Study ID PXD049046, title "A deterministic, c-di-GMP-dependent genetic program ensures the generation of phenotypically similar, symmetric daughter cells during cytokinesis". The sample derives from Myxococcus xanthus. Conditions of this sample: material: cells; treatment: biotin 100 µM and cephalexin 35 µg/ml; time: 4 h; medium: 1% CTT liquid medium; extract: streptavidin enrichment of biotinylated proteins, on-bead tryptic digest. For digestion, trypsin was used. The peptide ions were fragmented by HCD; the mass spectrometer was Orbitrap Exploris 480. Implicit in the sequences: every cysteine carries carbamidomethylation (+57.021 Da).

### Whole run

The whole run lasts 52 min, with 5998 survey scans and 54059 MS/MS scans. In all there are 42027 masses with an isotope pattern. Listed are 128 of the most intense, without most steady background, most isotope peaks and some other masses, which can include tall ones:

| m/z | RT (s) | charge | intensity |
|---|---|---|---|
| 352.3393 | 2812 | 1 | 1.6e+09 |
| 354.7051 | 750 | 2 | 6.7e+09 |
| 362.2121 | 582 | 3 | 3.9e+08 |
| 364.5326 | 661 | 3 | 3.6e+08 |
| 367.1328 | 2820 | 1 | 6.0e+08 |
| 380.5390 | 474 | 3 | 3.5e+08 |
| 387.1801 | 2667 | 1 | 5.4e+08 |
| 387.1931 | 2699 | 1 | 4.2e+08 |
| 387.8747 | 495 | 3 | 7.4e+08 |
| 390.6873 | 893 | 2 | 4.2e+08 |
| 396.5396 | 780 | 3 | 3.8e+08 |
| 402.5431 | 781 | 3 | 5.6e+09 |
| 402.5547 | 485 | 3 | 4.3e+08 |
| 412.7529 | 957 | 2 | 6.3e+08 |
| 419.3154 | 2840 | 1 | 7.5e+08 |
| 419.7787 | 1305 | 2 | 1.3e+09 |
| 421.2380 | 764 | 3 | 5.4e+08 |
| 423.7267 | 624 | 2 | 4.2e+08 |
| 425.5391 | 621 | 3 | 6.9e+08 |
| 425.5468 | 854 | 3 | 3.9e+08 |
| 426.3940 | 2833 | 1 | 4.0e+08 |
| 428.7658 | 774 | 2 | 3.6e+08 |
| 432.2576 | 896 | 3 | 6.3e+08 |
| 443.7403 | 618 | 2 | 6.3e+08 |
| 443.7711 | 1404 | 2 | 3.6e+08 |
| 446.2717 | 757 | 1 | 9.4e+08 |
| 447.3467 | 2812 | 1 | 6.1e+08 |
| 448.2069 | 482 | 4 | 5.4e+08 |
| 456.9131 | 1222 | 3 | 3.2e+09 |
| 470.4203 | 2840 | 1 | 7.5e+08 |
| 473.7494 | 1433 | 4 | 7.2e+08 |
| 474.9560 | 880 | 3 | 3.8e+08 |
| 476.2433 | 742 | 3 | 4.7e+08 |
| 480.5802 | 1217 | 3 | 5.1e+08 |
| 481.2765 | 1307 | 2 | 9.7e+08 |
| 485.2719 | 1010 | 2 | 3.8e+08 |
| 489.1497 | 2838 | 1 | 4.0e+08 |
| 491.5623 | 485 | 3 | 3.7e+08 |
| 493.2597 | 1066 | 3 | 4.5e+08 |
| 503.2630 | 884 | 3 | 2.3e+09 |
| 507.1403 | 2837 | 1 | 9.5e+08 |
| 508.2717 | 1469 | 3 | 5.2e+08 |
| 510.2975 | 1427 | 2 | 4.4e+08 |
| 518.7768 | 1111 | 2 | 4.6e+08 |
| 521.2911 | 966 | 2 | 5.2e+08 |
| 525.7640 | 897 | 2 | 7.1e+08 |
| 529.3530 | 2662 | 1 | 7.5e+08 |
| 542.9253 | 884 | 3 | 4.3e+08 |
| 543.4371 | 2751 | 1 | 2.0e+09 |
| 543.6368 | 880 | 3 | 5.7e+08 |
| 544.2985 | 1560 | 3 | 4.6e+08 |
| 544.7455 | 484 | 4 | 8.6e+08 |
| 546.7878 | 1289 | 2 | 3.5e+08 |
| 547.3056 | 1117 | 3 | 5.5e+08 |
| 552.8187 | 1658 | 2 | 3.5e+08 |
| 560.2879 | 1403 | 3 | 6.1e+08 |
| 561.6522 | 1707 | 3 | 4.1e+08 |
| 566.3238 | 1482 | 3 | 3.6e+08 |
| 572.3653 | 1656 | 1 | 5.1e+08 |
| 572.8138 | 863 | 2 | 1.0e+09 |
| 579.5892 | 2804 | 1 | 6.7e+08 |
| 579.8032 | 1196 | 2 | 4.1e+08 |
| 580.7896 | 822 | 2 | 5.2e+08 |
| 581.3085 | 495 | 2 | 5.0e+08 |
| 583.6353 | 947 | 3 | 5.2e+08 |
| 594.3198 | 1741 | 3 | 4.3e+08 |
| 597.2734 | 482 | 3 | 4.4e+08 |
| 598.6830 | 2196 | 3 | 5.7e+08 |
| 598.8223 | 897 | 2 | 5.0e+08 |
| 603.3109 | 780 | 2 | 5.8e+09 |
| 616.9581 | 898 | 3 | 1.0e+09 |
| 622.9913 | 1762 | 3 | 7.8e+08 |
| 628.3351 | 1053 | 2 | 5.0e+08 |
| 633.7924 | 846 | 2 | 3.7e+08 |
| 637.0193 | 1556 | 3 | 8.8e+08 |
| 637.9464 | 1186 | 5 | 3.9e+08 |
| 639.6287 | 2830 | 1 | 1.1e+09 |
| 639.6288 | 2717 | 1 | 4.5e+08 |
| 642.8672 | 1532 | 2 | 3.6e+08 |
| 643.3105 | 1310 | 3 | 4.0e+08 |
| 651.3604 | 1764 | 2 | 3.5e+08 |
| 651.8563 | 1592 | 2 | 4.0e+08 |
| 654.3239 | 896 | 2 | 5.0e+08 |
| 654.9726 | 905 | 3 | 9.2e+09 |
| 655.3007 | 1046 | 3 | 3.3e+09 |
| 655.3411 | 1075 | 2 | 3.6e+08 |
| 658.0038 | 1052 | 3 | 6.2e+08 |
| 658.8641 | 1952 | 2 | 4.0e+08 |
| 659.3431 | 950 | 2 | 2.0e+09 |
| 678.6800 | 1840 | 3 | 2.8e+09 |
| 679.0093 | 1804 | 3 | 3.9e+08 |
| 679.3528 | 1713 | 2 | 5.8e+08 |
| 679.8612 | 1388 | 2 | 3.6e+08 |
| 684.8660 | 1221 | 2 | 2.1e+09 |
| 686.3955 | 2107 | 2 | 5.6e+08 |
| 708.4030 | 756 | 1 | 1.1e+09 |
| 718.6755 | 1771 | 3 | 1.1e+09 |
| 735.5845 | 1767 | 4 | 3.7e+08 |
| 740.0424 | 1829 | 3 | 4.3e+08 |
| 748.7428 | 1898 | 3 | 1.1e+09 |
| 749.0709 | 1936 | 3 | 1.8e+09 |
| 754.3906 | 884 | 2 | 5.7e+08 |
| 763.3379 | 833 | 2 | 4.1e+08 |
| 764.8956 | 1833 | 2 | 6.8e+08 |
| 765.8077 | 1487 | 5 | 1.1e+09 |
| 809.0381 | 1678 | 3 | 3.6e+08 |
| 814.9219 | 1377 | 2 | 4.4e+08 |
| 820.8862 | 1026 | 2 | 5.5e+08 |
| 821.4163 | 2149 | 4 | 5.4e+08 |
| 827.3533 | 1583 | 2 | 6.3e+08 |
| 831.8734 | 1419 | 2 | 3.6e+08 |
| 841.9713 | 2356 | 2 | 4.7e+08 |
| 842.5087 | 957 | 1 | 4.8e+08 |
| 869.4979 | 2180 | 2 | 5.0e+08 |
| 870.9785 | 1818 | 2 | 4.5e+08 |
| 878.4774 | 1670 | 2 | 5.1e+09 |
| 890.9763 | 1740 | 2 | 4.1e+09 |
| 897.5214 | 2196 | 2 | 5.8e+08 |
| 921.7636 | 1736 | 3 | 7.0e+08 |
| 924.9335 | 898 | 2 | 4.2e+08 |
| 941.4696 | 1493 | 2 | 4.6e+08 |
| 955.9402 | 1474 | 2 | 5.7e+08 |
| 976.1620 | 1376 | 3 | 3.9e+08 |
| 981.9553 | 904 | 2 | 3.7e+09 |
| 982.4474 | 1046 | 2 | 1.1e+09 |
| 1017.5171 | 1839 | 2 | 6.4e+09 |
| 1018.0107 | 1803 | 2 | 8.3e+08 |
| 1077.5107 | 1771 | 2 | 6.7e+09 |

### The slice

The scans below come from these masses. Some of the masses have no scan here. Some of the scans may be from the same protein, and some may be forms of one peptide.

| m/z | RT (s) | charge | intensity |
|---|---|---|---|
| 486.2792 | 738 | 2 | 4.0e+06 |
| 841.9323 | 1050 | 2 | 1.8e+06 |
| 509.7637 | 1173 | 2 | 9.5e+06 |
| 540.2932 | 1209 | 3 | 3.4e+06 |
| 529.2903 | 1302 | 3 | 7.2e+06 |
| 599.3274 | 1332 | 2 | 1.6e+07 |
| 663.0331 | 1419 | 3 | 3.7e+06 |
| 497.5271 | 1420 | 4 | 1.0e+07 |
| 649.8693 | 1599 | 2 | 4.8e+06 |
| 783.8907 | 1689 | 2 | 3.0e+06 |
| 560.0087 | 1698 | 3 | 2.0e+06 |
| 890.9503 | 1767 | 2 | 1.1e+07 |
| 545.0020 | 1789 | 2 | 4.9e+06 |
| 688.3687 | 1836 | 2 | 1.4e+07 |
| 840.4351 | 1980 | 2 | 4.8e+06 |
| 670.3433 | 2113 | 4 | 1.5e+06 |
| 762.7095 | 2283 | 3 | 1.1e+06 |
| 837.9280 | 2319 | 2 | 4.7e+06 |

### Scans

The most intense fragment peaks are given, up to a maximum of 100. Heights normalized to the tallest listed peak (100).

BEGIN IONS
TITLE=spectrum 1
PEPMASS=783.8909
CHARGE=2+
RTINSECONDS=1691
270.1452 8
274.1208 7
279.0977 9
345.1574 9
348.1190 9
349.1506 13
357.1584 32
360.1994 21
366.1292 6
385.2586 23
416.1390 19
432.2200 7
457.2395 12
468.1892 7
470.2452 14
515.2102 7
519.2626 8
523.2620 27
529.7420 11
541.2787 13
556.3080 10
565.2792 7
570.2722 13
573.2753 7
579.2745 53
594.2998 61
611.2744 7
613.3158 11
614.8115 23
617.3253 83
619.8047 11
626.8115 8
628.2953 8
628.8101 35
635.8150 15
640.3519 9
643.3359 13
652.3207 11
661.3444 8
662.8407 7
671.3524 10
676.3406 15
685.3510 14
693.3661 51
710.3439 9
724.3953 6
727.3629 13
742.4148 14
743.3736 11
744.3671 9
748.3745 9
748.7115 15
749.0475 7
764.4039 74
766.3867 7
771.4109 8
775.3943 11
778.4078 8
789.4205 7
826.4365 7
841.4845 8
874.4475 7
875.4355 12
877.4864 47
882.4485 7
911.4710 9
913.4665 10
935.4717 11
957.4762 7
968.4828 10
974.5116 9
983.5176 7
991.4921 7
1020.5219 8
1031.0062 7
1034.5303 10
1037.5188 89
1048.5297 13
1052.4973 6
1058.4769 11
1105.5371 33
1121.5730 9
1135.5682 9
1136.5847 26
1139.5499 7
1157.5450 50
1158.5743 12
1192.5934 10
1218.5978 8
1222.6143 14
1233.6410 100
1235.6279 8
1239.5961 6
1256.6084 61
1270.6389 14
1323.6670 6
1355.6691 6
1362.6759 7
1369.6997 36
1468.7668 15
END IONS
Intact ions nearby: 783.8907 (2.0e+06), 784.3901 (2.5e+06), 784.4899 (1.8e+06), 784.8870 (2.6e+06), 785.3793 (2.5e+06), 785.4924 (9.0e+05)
Assigned peaks: 360.1994 is y3, 523.2620 is y4, 594.2998 is y5, 693.3661 is y6, 764.4039 is y7, 877.4864 is y8, 1037.5188 is y9, 519.2626 is y9++, 1136.5847 is y10, 1233.6410 is y11, 617.3253 is y11++, 1362.6759 is y12, 676.3406 is y6-NH3, 345.1574 is int CLA, 349.1506 is int YGQ, 357.1584 is int PVC, 470.2452 is int PVCL, 541.2787 is int PVCLA, 640.3519 is int PVCLAV
Top candidate: GFEPVCLAVAYGQR - firm

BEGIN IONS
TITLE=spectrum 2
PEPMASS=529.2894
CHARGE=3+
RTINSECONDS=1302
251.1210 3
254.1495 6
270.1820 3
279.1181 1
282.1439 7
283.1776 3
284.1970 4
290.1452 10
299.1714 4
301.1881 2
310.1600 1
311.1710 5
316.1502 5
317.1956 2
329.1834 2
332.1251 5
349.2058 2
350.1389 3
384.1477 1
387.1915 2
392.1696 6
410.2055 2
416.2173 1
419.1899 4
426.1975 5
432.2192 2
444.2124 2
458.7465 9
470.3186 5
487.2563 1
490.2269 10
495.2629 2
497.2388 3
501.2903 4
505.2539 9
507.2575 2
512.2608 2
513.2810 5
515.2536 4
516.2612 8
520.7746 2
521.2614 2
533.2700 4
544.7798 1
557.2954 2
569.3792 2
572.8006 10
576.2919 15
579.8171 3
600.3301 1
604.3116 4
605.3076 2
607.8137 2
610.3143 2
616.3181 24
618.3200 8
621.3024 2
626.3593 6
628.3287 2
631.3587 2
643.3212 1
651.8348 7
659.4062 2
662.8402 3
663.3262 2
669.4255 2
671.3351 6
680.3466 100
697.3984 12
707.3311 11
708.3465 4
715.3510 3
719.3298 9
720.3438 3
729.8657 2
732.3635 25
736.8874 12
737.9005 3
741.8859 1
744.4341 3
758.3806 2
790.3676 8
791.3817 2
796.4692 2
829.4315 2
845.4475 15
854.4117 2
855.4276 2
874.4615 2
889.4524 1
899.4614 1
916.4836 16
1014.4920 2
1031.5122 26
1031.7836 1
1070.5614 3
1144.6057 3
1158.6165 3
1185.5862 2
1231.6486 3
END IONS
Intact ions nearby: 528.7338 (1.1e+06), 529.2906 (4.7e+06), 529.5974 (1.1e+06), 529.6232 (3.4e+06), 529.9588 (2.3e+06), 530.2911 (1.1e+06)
Assigned peaks: 290.1452 is y2, 419.1899 is y3, 490.2269 is y4, 618.3200 is y5, 732.3635 is y6, 845.4475 is y7, 916.4836 is y8, 458.7465 is y8++, 1031.5122 is y9, 516.2612 is y9++, 1144.6057 is y10, 572.8006 is y10++, 616.3181 is y11++, 651.8348 is y12++, 680.3466 is y13++, 736.8874 is y14++, 284.1970 is b3, 899.4614 is y8-NH3, 1014.4920 is y9-NH3, 507.2575 is y9-H2O++, 643.3212 is y12-NH3++, 671.3351 is y13-H2O++, 299.1714 is int AIN, 311.1710 is int KAE-H2O, 316.1502 is int SLD, 329.1834 is int KAE, 444.2124 is int KAED
Top candidate: LIGASLDAINKAEDR - firm

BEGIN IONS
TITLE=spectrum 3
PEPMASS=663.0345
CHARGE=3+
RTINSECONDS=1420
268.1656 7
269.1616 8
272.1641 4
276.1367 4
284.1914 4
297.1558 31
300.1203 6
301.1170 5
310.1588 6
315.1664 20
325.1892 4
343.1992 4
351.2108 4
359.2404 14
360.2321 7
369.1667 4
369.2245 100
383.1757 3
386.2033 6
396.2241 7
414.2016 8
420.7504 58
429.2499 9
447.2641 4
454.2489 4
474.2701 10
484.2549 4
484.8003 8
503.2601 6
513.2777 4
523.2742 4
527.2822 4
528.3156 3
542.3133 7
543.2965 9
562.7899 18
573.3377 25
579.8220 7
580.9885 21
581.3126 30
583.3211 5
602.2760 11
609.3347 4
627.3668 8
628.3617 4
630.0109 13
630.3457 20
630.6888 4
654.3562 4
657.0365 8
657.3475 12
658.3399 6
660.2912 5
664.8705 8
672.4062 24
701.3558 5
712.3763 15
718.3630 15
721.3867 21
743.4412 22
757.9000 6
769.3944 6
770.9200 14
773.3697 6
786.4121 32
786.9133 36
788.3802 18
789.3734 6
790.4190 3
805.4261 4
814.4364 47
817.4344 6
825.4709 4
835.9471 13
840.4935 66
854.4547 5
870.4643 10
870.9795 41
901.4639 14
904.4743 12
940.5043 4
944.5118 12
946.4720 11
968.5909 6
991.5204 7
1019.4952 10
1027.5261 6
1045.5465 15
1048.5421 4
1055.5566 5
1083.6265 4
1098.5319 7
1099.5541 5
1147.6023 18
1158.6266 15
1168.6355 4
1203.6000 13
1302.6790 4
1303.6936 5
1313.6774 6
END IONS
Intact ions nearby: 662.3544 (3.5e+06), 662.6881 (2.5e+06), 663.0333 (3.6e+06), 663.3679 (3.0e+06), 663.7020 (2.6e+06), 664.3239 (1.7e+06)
Assigned peaks: 359.2404 is y3, 474.2701 is y4, 573.3377 is y5, 672.4062 is y6, 743.4412 is y7, 840.4935 is y8, 420.7504 is y8++, 968.5909 is y9, 484.8003 is y9++, 1083.6265 is y10, 542.3133 is y10++, 1313.6774 is y12, 657.3475 is y12++, 721.3867 is y13++, 770.9200 is y14++, 814.4364 is y15++, 543.2965 is y15+++, 870.9795 is y16++, 580.9885 is y16+++, 944.5118 is y17++, 630.0109 is y17+++, 360.2321 is b3, 447.2641 is b4, 904.4743 is b8, 1019.4952 is b9, 1147.6023 is b10, 658.3399 is b12++, 712.3763 is y13-H2O++, 805.4261 is y15-H2O++, 429.2499 is b4-H2O, 528.3156 is b5-H2O, 657.0365 is p-H2O+++, 268.1656 is int PAV, 343.1992 is int VKD, 630.3457 is y17+++ iso1
Top candidate: VFISVKDDDKPAVVDLAR - firm
Probable co-eluting peptide: AATAVGADGIIVEVHPDPPR/3 at m/z 662.35, with 315.1664 is b4, 369.2245 is y3, 484.2549 is y4, 718.3630 is y6, 817.4344 is y7, 946.4720 is y8, 1045.5465 is y9, 1158.6266 is y10

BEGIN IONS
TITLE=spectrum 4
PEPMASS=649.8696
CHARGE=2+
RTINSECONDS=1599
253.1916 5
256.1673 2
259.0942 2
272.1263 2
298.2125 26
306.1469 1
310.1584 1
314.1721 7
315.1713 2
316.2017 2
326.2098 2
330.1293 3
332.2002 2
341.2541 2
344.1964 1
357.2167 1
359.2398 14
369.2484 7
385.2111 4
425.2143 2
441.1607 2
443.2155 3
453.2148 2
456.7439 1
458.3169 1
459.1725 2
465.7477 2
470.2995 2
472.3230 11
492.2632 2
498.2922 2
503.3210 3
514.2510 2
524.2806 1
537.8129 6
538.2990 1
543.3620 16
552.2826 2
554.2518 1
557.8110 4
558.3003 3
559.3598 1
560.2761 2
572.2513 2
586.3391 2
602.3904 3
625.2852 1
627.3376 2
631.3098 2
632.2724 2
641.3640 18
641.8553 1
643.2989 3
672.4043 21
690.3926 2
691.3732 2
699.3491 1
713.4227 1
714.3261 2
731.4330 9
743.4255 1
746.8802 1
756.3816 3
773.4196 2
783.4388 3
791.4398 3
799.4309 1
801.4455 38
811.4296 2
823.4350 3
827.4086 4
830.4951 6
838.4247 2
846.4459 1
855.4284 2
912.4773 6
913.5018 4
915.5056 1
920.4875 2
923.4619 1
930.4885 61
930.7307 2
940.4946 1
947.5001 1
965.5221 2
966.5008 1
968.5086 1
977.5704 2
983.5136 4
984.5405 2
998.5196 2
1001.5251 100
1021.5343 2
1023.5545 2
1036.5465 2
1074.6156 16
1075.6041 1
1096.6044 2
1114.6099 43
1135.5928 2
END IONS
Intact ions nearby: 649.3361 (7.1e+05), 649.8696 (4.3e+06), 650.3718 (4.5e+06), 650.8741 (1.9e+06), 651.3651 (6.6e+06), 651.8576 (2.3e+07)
Assigned peaks: 359.2398 is y3, 472.3230 is y4, 543.3620 is y5, 672.4043 is y6, 801.4455 is y7, 930.4885 is y8, 465.7477 is y8++, 1001.5251 is y9, 1114.6099 is y10, 557.8110 is y10++, 298.2125 is b3, 369.2484 is b4, 498.2922 is b5, 627.3376 is b6, 756.3816 is b7, 827.4086 is b8, 940.4946 is b9, 783.4388 is y7-H2O, 912.4773 is y8-H2O, 456.7439 is y8-H2O++, 983.5136 is y9-H2O, 492.2632 is y9-H2O++, 1096.6044 is y10-H2O, 341.2541 is a4, 470.2995 is a5, 259.0942 is int EE, 314.1721 is int IAE, 330.1293 is int AEE, 443.2155 is int IAEE, 459.1725 is int AEEE
Top candidate: AIIAEEEALLAR - firm

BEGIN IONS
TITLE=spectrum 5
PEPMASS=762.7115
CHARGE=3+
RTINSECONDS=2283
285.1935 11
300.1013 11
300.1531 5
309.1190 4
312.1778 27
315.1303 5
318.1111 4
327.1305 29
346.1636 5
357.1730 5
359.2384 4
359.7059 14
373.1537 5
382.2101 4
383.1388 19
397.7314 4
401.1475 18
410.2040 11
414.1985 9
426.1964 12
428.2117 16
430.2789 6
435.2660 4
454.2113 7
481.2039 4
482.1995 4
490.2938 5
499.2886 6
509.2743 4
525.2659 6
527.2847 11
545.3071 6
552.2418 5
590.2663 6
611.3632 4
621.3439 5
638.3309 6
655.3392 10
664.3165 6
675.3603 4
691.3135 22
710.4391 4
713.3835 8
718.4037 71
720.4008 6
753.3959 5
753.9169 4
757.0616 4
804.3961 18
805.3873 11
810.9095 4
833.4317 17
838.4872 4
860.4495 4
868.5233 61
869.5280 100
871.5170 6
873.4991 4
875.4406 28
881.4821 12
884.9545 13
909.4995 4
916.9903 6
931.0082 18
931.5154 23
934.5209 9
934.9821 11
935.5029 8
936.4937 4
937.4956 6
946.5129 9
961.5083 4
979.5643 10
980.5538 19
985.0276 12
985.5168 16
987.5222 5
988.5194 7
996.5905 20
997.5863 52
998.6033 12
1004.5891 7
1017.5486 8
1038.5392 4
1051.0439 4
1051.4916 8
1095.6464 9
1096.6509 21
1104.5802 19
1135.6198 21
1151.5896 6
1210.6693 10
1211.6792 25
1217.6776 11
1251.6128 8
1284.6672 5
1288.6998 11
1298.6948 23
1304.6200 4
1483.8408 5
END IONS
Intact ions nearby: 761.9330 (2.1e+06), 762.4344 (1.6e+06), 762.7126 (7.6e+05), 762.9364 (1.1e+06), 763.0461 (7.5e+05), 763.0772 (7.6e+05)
Assigned peaks: 435.2660 is y3, 621.3439 is y4, 718.4037 is y5, 359.7059 is y5++, 833.4317 is y6, 946.5129 is y7, 1017.5486 is y8, 509.2743 is y8++, 1104.5802 is y9, 1217.6776 is y10, 1288.6998 is y11, 713.3835 is y12++, 884.9545 is y15++, 318.1111 is b3, 753.9169 is y13-H2O++, 300.1013 is b3-H2O, 401.1475 is b4-H2O, 300.1531 is int AID, 481.2039 is int EDVH
Top candidate: EGMTVEDVHALSAIDPWFLR - firm
Probable co-eluting peptide: AGALDVQPLLDALAR/2 at m/z 761.93, with 359.2384 is y3, 428.2117 is b5, 430.2789 is y4, 527.2847 is b6, 545.3071 is y5, 655.3392 is b7, 868.5233 is y8, 1095.6464 is y10, 1210.6693 is y11

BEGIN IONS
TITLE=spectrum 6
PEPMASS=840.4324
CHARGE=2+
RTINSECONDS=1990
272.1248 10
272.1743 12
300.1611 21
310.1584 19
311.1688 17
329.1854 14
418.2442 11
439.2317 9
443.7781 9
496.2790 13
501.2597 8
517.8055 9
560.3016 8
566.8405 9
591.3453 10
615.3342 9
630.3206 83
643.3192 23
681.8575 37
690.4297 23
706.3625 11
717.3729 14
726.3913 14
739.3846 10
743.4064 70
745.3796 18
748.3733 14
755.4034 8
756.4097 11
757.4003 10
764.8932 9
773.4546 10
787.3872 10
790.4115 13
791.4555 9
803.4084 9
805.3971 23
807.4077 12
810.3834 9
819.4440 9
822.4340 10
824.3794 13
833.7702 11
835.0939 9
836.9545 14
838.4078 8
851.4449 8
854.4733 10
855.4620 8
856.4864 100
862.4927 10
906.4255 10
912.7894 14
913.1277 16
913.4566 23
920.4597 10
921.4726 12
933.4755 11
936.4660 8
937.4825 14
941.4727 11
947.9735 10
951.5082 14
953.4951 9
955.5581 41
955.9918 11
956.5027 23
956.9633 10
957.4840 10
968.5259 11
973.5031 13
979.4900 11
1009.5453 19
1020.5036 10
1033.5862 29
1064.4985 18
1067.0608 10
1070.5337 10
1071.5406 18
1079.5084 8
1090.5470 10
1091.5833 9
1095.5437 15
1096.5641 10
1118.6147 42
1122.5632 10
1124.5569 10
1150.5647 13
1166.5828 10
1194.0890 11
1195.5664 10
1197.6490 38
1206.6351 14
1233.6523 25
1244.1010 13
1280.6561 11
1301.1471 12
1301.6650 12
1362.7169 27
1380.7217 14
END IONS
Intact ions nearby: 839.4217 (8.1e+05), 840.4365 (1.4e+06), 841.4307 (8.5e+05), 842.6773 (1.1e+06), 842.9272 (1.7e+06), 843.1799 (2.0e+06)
Assigned peaks: 418.2442 is y4, 630.3206 is y6, 743.4064 is y7, 856.4864 is y8, 955.5581 is y9, 1118.6147 is y10, 1233.6523 is y11, 1380.7217 is y12, 300.1611 is b3, 824.3794 is b7, 937.4825 is b8, 726.3913 is y7-NH3, 1362.7169 is y12-H2O, 681.8575 is y12-H2O++, 803.4084 is y14-NH3++
Top candidate: GLEFDYVILPDATAR - firm

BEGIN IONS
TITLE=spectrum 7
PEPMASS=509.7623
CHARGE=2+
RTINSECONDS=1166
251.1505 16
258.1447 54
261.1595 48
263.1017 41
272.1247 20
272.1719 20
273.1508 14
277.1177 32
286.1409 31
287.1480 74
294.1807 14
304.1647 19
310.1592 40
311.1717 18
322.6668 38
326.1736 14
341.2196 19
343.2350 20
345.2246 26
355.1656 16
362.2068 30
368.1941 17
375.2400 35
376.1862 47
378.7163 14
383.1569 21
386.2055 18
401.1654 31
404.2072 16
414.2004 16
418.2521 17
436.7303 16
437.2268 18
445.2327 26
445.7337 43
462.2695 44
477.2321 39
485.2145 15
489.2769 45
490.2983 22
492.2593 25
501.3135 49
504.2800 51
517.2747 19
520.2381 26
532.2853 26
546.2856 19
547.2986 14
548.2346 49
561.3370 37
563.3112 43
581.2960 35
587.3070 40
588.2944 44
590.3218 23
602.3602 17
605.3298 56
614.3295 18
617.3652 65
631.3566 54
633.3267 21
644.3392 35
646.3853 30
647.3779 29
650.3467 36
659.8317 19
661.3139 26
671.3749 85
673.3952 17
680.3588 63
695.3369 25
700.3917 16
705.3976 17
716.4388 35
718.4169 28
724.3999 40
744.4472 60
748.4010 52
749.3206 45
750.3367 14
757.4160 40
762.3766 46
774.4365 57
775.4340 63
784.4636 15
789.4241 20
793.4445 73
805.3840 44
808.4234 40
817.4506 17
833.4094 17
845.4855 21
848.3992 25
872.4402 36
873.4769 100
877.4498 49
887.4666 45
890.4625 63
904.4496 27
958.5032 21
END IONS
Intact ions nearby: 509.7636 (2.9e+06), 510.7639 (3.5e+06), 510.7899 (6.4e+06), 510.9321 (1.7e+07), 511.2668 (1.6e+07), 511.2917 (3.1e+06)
Assigned peaks: 261.1595 is y2, 633.3267 is y6, 762.3766 is y7, 890.4625 is y8, 445.7337 is y8++, 386.2055 is b3, 872.4402 is y8-H2O, 436.7303 is y8-H2O++, 437.2268 is y8-NH3++, 368.1941 is b3-H2O
Top candidate: QKEPSTSNK - speculative

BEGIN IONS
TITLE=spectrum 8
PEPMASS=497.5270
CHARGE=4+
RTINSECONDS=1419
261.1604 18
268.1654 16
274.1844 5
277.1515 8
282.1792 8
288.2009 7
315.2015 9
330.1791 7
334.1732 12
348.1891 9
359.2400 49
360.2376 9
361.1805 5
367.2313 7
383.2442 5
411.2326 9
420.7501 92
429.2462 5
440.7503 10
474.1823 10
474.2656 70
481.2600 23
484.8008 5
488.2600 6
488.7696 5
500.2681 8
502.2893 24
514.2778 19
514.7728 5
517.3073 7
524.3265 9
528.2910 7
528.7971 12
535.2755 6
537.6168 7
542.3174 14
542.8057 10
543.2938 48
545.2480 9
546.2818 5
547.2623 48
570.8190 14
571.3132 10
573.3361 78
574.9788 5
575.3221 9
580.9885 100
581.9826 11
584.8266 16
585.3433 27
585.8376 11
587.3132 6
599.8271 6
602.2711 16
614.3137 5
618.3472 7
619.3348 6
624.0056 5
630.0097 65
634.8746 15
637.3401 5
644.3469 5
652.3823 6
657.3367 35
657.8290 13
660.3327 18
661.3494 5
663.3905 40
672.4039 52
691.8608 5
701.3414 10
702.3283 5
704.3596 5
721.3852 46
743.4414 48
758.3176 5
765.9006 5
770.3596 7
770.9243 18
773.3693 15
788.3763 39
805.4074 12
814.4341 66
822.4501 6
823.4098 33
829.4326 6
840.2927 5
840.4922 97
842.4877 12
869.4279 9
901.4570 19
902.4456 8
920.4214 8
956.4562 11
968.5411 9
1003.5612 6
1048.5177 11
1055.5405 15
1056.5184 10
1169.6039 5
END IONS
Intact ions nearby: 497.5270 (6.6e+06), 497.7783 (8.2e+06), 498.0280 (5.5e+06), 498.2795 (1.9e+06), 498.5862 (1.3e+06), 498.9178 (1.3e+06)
Same neutral mass as scan 3, at another charge and at about the same time. The peaks in common include that scan's y10++, y12++, y13++, y14++, y15++, y15+++, y16+++ and y17+++.
Assigned peaks: 359.2400 is y3, 474.2656 is y4, 573.3361 is y5, 672.4039 is y6, 743.4414 is y7, 840.4922 is y8, 420.7501 is y8++, 484.8008 is y9++, 542.3174 is y10++, 599.8271 is y11++, 657.3367 is y12++, 721.3852 is y13++, 481.2600 is y13+++, 770.9243 is y14++, 514.2778 is y14+++, 814.4341 is y15++, 543.2938 is y15+++, 580.9885 is y16+++, 630.0097 is y17+++, 429.2462 is b4-H2O, 614.3137 is b11-NH3++, 261.1604 is int FI, 268.1654 is int PAV, 315.2015 is int SVK, 330.1791 is int FIS-H2O, 348.1891 is int FIS, 367.2313 is int PAVV, 474.1823 is int KDDD
Top candidate: VFISVKDDDKPAVVDLAR - firm

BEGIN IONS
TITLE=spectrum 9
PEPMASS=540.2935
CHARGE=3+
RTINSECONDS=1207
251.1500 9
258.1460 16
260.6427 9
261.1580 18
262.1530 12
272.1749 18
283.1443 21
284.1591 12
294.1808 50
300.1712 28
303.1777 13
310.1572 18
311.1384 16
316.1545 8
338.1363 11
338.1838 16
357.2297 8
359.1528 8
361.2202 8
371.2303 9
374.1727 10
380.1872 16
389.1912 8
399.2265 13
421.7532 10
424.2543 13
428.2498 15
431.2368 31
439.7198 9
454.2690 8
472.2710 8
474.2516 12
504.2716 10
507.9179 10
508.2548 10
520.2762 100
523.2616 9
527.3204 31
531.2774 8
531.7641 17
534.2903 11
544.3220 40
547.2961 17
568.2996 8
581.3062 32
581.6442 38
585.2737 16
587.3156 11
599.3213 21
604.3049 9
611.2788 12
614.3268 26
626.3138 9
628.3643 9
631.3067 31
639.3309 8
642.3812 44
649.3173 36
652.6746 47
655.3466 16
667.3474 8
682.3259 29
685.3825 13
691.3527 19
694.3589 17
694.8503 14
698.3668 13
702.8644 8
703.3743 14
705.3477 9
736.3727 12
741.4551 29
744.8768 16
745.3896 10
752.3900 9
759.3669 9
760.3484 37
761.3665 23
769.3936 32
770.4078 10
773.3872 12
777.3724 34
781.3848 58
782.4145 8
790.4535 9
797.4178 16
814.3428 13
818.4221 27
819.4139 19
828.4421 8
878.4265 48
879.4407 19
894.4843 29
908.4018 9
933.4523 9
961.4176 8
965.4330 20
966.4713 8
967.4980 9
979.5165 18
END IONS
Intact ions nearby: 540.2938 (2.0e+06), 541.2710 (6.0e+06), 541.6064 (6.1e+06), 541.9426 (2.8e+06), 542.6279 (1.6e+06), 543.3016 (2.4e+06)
Assigned peaks: 294.1808 is y2, 520.2762 is y4, 260.6427 is y4++, 649.3173 is y5, 777.3724 is y6, 389.1912 is y6++, 878.4265 is y7, 439.7198 is y7++, 702.8644 is y12++, 472.2710 is b4, 642.3812 is b6, 741.4551 is b7, 371.2303 is b7++, 421.7532 is b8++, 631.3067 is y5-H2O, 316.1545 is y5-H2O++, 759.3669 is y6-H2O, 760.3484 is y6-NH3, 380.1872 is y6-H2O++, 694.3589 is y12-NH3++, 454.2690 is b4-H2O, 534.2903 is p-H2O+++, 258.1460 is int GVT, 359.1528 is int TQE, 374.1727 is int PEF, 399.2265 is int ELGV, 428.2498 is int KELG
Top candidate: TLKELGVTQEPEFK - firm
Probable co-eluting peptide: EGEAGKEMFVIQAGR/3 at m/z 541.27, with 303.1777 is y3, 431.2368 is y4, 544.3220 is y5, 790.4535 is y7

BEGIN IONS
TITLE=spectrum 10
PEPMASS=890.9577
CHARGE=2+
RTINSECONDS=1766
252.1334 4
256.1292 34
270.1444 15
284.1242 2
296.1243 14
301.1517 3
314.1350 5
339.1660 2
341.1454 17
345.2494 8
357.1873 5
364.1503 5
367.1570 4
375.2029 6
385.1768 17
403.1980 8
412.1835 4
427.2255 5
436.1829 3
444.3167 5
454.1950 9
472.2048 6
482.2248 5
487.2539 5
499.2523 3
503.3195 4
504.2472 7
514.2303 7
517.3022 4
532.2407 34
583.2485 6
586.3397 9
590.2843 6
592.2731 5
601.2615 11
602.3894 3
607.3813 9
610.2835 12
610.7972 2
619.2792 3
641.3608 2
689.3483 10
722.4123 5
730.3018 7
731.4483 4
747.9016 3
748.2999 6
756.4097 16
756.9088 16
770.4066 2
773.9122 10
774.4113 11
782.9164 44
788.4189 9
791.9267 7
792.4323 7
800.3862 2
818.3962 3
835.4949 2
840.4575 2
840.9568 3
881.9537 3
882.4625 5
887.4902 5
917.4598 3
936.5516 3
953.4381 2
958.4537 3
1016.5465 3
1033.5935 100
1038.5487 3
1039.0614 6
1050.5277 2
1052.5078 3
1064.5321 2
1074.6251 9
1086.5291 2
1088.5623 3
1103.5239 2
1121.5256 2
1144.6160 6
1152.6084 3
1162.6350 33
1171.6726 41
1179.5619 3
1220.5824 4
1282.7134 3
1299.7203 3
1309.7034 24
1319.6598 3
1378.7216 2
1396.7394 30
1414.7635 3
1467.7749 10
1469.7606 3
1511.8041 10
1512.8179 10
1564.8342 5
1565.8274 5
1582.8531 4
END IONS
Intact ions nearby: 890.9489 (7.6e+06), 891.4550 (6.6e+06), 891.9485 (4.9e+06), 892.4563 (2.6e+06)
Assigned peaks: 345.2494 is y3, 444.3167 is y4, 607.3813 is y5, 722.4123 is y6, 835.4949 is y7, 936.5516 is y8, 1033.5935 is y9, 517.3022 is y9++, 1162.6350 is y10, 1309.7034 is y11, 1396.7394 is y12, 1467.7749 is y13, 1564.8342 is y14, 782.9164 is y14++, 314.1350 is b3, 385.1768 is b4, 472.2048 is b5, 619.2792 is b6, 1144.6160 is y10-H2O, 1378.7216 is y12-H2O, 773.9122 is y14-H2O++, 774.4113 is y14-NH3++, 296.1243 is b3-H2O, 367.1570 is b4-H2O, 454.1950 is b5-H2O, 601.2615 is b6-H2O, 730.3018 is b7-H2O, 881.9537 is p-H2O++, 256.1292 is int PAS, 364.1503 is int SFE, 403.1980 is int PASF, 532.2407 is int PASFE, 590.2843 is int PTLDY, 689.3483 is int PTLDYV, 882.4625 is p-H2O++ iso1, 1565.8274 is y14 iso1
Top candidate: DTPASFEPTLDYVVVK - firm
Probable co-eluting peptide: TPAPDQPPFVEVGSIVK/2 at m/z 890.98, with 270.1444 is b3, 482.2248 is b5, 503.3195 is y5, 602.3894 is y6, 610.2835 is b6, 1050.5277 is b10, 1074.6251 is y10, 1171.6726 is y11, 1179.5619 is b11, 1414.7635 is y13, 1511.8041 is y14, 1582.8531 is y15

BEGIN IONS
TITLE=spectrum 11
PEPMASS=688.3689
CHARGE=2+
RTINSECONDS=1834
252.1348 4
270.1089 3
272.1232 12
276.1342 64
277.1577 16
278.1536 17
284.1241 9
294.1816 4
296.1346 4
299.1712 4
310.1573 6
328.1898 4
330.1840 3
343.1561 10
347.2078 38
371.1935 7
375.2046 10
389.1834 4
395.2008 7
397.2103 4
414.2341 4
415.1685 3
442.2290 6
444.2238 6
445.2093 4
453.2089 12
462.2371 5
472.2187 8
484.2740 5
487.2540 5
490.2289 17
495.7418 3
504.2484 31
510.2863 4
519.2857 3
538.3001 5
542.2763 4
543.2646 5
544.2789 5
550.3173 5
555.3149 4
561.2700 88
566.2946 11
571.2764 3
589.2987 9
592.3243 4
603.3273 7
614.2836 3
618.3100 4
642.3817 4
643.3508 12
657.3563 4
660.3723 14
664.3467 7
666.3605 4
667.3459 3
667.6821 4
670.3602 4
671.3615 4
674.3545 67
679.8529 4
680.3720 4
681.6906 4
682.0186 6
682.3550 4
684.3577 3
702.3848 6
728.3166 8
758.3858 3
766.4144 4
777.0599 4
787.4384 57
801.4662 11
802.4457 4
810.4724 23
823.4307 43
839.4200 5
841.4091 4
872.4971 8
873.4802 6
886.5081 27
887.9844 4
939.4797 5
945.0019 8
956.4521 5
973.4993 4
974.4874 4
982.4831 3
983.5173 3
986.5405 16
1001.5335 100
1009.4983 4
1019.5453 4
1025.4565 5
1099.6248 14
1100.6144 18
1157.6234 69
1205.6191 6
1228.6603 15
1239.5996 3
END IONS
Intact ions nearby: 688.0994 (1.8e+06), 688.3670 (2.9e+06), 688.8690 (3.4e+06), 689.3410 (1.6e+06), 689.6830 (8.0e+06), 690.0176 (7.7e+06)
Assigned peaks: 278.1536 is y2, 504.2484 is y4, 561.2700 is y5, 674.3545 is y6, 787.4384 is y7, 886.5081 is y8, 1001.5335 is y9, 1157.6234 is y11, 1228.6603 is y12, 276.1342 is b3, 375.2046 is b4, 490.2289 is b5, 589.2987 is b6, 702.3848 is b7, 389.1834 is y3-H2O, 543.2646 is y5-H2O, 983.5173 is y9-H2O, 472.2187 is b5-H2O, 347.2078 is a4, 462.2371 is a5, 679.8529 is p-NH3++, 272.1232 is int GVD, 284.1241 is int GPE, 328.1898 is int DVI, 371.1935 is int GVDV, 397.2103 is int LGPE
Top candidate: FAGVDVILGPEMK - firm

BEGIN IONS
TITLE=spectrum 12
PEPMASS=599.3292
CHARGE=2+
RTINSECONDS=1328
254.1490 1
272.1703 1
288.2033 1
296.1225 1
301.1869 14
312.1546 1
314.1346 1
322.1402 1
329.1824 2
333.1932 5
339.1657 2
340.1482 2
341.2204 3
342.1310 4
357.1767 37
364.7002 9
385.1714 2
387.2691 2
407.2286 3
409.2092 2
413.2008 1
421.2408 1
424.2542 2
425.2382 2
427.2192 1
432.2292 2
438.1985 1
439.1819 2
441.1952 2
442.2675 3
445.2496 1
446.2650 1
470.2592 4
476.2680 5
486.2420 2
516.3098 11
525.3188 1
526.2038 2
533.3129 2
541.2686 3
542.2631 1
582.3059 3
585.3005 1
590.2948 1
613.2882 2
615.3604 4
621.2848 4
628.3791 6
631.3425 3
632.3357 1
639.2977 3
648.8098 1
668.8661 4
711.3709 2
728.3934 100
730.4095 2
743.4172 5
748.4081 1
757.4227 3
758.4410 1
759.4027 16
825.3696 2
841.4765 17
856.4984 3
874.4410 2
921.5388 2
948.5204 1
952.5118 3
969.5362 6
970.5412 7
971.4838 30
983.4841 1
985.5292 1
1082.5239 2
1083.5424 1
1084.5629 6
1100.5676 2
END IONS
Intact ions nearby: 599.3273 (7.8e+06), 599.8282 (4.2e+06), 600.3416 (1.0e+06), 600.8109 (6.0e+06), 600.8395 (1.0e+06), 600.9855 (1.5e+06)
Assigned peaks: 288.2033 is y2, 387.2691 is y3, 516.3098 is y4, 631.3425 is y5, 728.3934 is y6, 364.7002 is y6++, 841.4765 is y7, 421.2408 is y7++, 969.5362 is y8, 1084.5629 is y9, 357.1767 is b3, 470.2592 is b4, 711.3709 is y6-NH3, 952.5118 is y8-NH3, 476.2680 is y8-H2O++, 339.1657 is b3-H2O, 340.1482 is b3-NH3, 329.1824 is a3, 442.2675 is a4, 342.1310 is int PDE, 441.1952 is int PDEV, 970.5412 is y8 iso1
Top candidate: LDQLPDEVLR - firm

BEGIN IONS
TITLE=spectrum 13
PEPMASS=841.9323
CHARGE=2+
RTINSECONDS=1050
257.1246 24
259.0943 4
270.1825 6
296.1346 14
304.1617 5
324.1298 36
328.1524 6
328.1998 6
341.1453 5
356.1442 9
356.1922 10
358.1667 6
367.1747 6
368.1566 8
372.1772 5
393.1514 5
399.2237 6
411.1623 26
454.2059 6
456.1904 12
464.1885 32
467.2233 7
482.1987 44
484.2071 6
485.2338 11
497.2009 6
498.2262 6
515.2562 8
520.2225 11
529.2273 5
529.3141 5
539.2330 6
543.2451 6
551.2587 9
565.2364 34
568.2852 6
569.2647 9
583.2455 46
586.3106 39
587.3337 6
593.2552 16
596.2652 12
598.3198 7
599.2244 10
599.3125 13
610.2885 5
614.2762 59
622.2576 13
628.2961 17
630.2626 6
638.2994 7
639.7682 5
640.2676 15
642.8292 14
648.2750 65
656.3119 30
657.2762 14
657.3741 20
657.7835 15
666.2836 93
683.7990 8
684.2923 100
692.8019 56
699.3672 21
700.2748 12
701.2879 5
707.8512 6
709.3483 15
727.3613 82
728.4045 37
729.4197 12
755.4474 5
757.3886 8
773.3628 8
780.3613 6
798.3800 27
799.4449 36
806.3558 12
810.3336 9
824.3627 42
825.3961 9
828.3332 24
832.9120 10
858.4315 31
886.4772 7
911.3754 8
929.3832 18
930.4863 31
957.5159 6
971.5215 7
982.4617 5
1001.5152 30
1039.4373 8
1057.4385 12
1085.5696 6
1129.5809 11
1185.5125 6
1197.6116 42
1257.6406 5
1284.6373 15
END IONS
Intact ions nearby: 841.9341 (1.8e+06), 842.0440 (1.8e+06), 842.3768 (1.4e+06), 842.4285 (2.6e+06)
Assigned peaks: 304.1617 is y2, 858.4315 is y7, 971.5215 is y8, 1197.6116 is y10, 599.3125 is y10++, 1284.6373 is y11, 642.8292 is y11++, 270.1825 is b3, 399.2237 is b4, 832.9120 is p-H2O++
Top candidate: VGLESPELPAEKEER - good

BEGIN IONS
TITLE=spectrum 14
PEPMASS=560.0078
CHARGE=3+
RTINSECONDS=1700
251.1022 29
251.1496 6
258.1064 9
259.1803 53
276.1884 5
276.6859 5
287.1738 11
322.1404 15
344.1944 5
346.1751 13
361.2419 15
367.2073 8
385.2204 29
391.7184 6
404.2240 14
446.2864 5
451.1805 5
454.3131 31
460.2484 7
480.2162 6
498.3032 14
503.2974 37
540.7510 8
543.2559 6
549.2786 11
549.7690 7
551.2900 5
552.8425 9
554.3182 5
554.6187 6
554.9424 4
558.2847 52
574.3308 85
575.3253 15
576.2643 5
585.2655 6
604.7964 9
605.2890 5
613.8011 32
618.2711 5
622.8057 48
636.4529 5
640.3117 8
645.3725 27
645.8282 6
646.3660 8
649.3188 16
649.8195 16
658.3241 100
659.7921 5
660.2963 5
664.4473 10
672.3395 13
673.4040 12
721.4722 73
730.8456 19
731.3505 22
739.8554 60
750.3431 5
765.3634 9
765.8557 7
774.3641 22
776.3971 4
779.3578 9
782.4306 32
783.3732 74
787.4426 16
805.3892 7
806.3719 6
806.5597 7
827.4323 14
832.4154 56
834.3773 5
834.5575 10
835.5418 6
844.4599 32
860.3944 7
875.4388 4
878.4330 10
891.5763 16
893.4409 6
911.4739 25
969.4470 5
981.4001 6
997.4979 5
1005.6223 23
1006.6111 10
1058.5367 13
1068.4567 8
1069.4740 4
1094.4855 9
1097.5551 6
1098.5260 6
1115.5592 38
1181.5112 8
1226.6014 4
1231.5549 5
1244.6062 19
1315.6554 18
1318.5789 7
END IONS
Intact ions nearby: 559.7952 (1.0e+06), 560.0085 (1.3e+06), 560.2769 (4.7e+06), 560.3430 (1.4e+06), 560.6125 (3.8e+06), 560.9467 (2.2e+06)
Assigned peaks: 404.2240 is y3, 503.2974 is y4, 574.3308 is y5, 673.4040 is y6, 787.4426 is y7, 844.4599 is y8, 454.3131 is b4, 276.1884 is b5++, 664.4473 is b6, 721.4722 is b7, 361.2419 is b7++, 834.5575 is b8, 891.5763 is b9, 446.2864 is b9++, 1005.6223 is b10, 552.8425 is b11++, 385.2204 is y7-H2O++, 827.4323 is y8-NH3, 636.4529 is a6, 806.5597 is a8
Top candidate: RLLAPLGLGNVAVQTR - firm
Probable co-eluting peptide: LSYAEGFEHFLHTK/3 at m/z 560.28, with 498.3032 is y4, 645.3725 is y5, 782.4306 is y6, 911.4739 is y7, 1058.5367 is y8, 1115.5592 is y9, 1244.6062 is y10

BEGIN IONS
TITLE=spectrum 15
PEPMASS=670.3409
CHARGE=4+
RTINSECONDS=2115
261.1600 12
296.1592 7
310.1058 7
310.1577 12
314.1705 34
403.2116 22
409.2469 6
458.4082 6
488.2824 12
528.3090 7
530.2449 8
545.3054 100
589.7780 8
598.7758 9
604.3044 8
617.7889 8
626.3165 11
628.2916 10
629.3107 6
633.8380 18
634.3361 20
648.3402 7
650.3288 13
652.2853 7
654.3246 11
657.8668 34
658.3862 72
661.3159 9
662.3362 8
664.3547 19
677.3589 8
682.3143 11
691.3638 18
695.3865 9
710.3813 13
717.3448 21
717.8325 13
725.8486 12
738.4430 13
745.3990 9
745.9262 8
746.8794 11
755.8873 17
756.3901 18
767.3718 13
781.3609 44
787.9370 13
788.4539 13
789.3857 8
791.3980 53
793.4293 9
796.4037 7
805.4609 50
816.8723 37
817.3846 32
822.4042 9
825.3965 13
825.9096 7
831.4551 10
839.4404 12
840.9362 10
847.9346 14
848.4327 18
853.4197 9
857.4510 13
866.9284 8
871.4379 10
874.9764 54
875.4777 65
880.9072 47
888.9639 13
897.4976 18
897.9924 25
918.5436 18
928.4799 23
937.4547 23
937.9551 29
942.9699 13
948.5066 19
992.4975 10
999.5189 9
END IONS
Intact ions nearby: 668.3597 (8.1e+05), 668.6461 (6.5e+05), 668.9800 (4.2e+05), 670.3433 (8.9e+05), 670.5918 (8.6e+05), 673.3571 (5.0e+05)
Assigned peaks: 488.2824 is y4, 545.3054 is y5, 658.3862 is y6, 805.4609 is y7, 918.5436 is y8, 717.3448 is b14++, 781.3609 is b15++, 816.8723 is b16++, 880.9072 is b17++, 937.4547 is b18++, 296.1592 is int EAL-H2O, 314.1705 is int EAL, 937.9551 is b18++ iso1
Top candidate: AGAPVGFHHFPDEAQAQLFIGEALR - good

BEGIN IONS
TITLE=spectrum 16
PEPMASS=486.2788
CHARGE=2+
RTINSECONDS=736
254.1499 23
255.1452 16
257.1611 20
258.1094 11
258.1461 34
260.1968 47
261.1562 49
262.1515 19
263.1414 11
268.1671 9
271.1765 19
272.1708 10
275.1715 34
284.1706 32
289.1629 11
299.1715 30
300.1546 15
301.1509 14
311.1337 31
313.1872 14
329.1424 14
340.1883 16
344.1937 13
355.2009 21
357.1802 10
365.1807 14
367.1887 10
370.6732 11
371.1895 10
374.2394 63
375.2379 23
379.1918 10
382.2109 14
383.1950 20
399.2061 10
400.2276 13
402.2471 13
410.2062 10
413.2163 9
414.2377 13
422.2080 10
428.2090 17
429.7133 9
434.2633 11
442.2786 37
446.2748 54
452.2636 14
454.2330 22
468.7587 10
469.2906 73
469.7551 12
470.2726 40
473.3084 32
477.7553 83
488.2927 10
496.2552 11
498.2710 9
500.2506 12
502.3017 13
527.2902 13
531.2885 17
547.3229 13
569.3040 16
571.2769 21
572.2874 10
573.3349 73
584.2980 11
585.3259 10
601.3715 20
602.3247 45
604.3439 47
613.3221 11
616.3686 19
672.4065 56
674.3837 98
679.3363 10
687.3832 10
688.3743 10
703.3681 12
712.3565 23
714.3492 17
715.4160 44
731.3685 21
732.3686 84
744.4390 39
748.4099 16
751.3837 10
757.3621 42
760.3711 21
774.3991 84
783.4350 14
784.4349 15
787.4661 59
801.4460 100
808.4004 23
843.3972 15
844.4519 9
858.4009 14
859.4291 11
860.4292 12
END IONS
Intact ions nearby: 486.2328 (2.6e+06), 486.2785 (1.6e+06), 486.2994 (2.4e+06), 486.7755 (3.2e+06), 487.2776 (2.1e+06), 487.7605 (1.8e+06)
Assigned peaks: 275.1715 is y2, 374.2394 is y3, 473.3084 is y4, 601.3715 is y5, 672.4065 is y6, 801.4460 is y7, 300.1546 is b3, 371.1895 is b4, 257.1611 is y2-H2O, 258.1461 is y2-NH3, 783.4350 is y7-H2O
Top candidate: GIEAQVVQK - firm
Probable co-eluting peptide: YGM(+15.99)GTAISR/2 at m/z 486.23, with 262.1515 is y2, 375.2379 is y3, 446.2748 is y4, 547.3229 is y5, 604.3439 is y6, 808.4004 is y8

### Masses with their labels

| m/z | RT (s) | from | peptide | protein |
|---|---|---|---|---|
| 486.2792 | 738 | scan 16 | GIEAQVVQK | carB |
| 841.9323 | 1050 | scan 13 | VGLESPELPAEKEER | carB |
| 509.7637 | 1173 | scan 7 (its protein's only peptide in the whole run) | QKEPSTSNK (only a guess) | PEGA domain-containing protein (A0AAE6G4U6), if the peptide is right (rests on one peptide) |
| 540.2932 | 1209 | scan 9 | TLKELGVTQEPEFK | carB |
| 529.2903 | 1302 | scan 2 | LIGASLDAINKAEDR | carB |
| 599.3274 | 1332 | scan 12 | LDQLPDEVLR | carB |
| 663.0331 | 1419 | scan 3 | VFISVKDDDKPAVVDLAR | carB |
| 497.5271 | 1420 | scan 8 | VFISVKDDDKPAVVDLAR | carB |
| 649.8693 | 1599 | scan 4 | AIIAEEEALLAR | DNA 3'-5' helicase II (A0AAE6G3R7) |
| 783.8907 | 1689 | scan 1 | GFEPVCLAVAYGQR | queC |
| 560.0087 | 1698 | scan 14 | RLLAPLGLGNVAVQTR | DNA 3'-5' helicase II (A0AAE6G3R7) |
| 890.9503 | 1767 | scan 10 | DTPASFEPTLDYVVVK | carB |
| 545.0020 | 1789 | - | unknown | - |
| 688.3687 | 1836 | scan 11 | FAGVDVILGPEMK | carB |
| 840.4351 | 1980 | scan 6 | GLEFDYVILPDATAR | DNA 3'-5' helicase II (A0AAE6G3R7) |
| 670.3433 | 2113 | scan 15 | AGAPVGFHHFPDEAQAQLFIGEALR | DNA 3'-5' helicase II (A0AAE6G3R7) |
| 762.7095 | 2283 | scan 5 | EGMTVEDVHALSAIDPWFLR | carB |
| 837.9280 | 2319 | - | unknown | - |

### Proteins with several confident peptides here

- Scans 2, 3, 5, 8, 9, 10, 11, 12, 13 and 16: 9 peptides of Carbamoyl phosphate synthase large chain (carB, Q1D6Y8). These scans cover residues 115-129, 342-357, 406-420, 445-464, 482-491, 874-887, 901-913, 946-963 and 986-994 of its 1083 residues.
- Scans 4, 6, 14 and 15: 4 peptides of DNA 3'-5' helicase II (BHS09_27440, A0AAE6G3R7). These scans cover residues 14-25, 298-313, 566-590 and 648-662 of its 706 residues.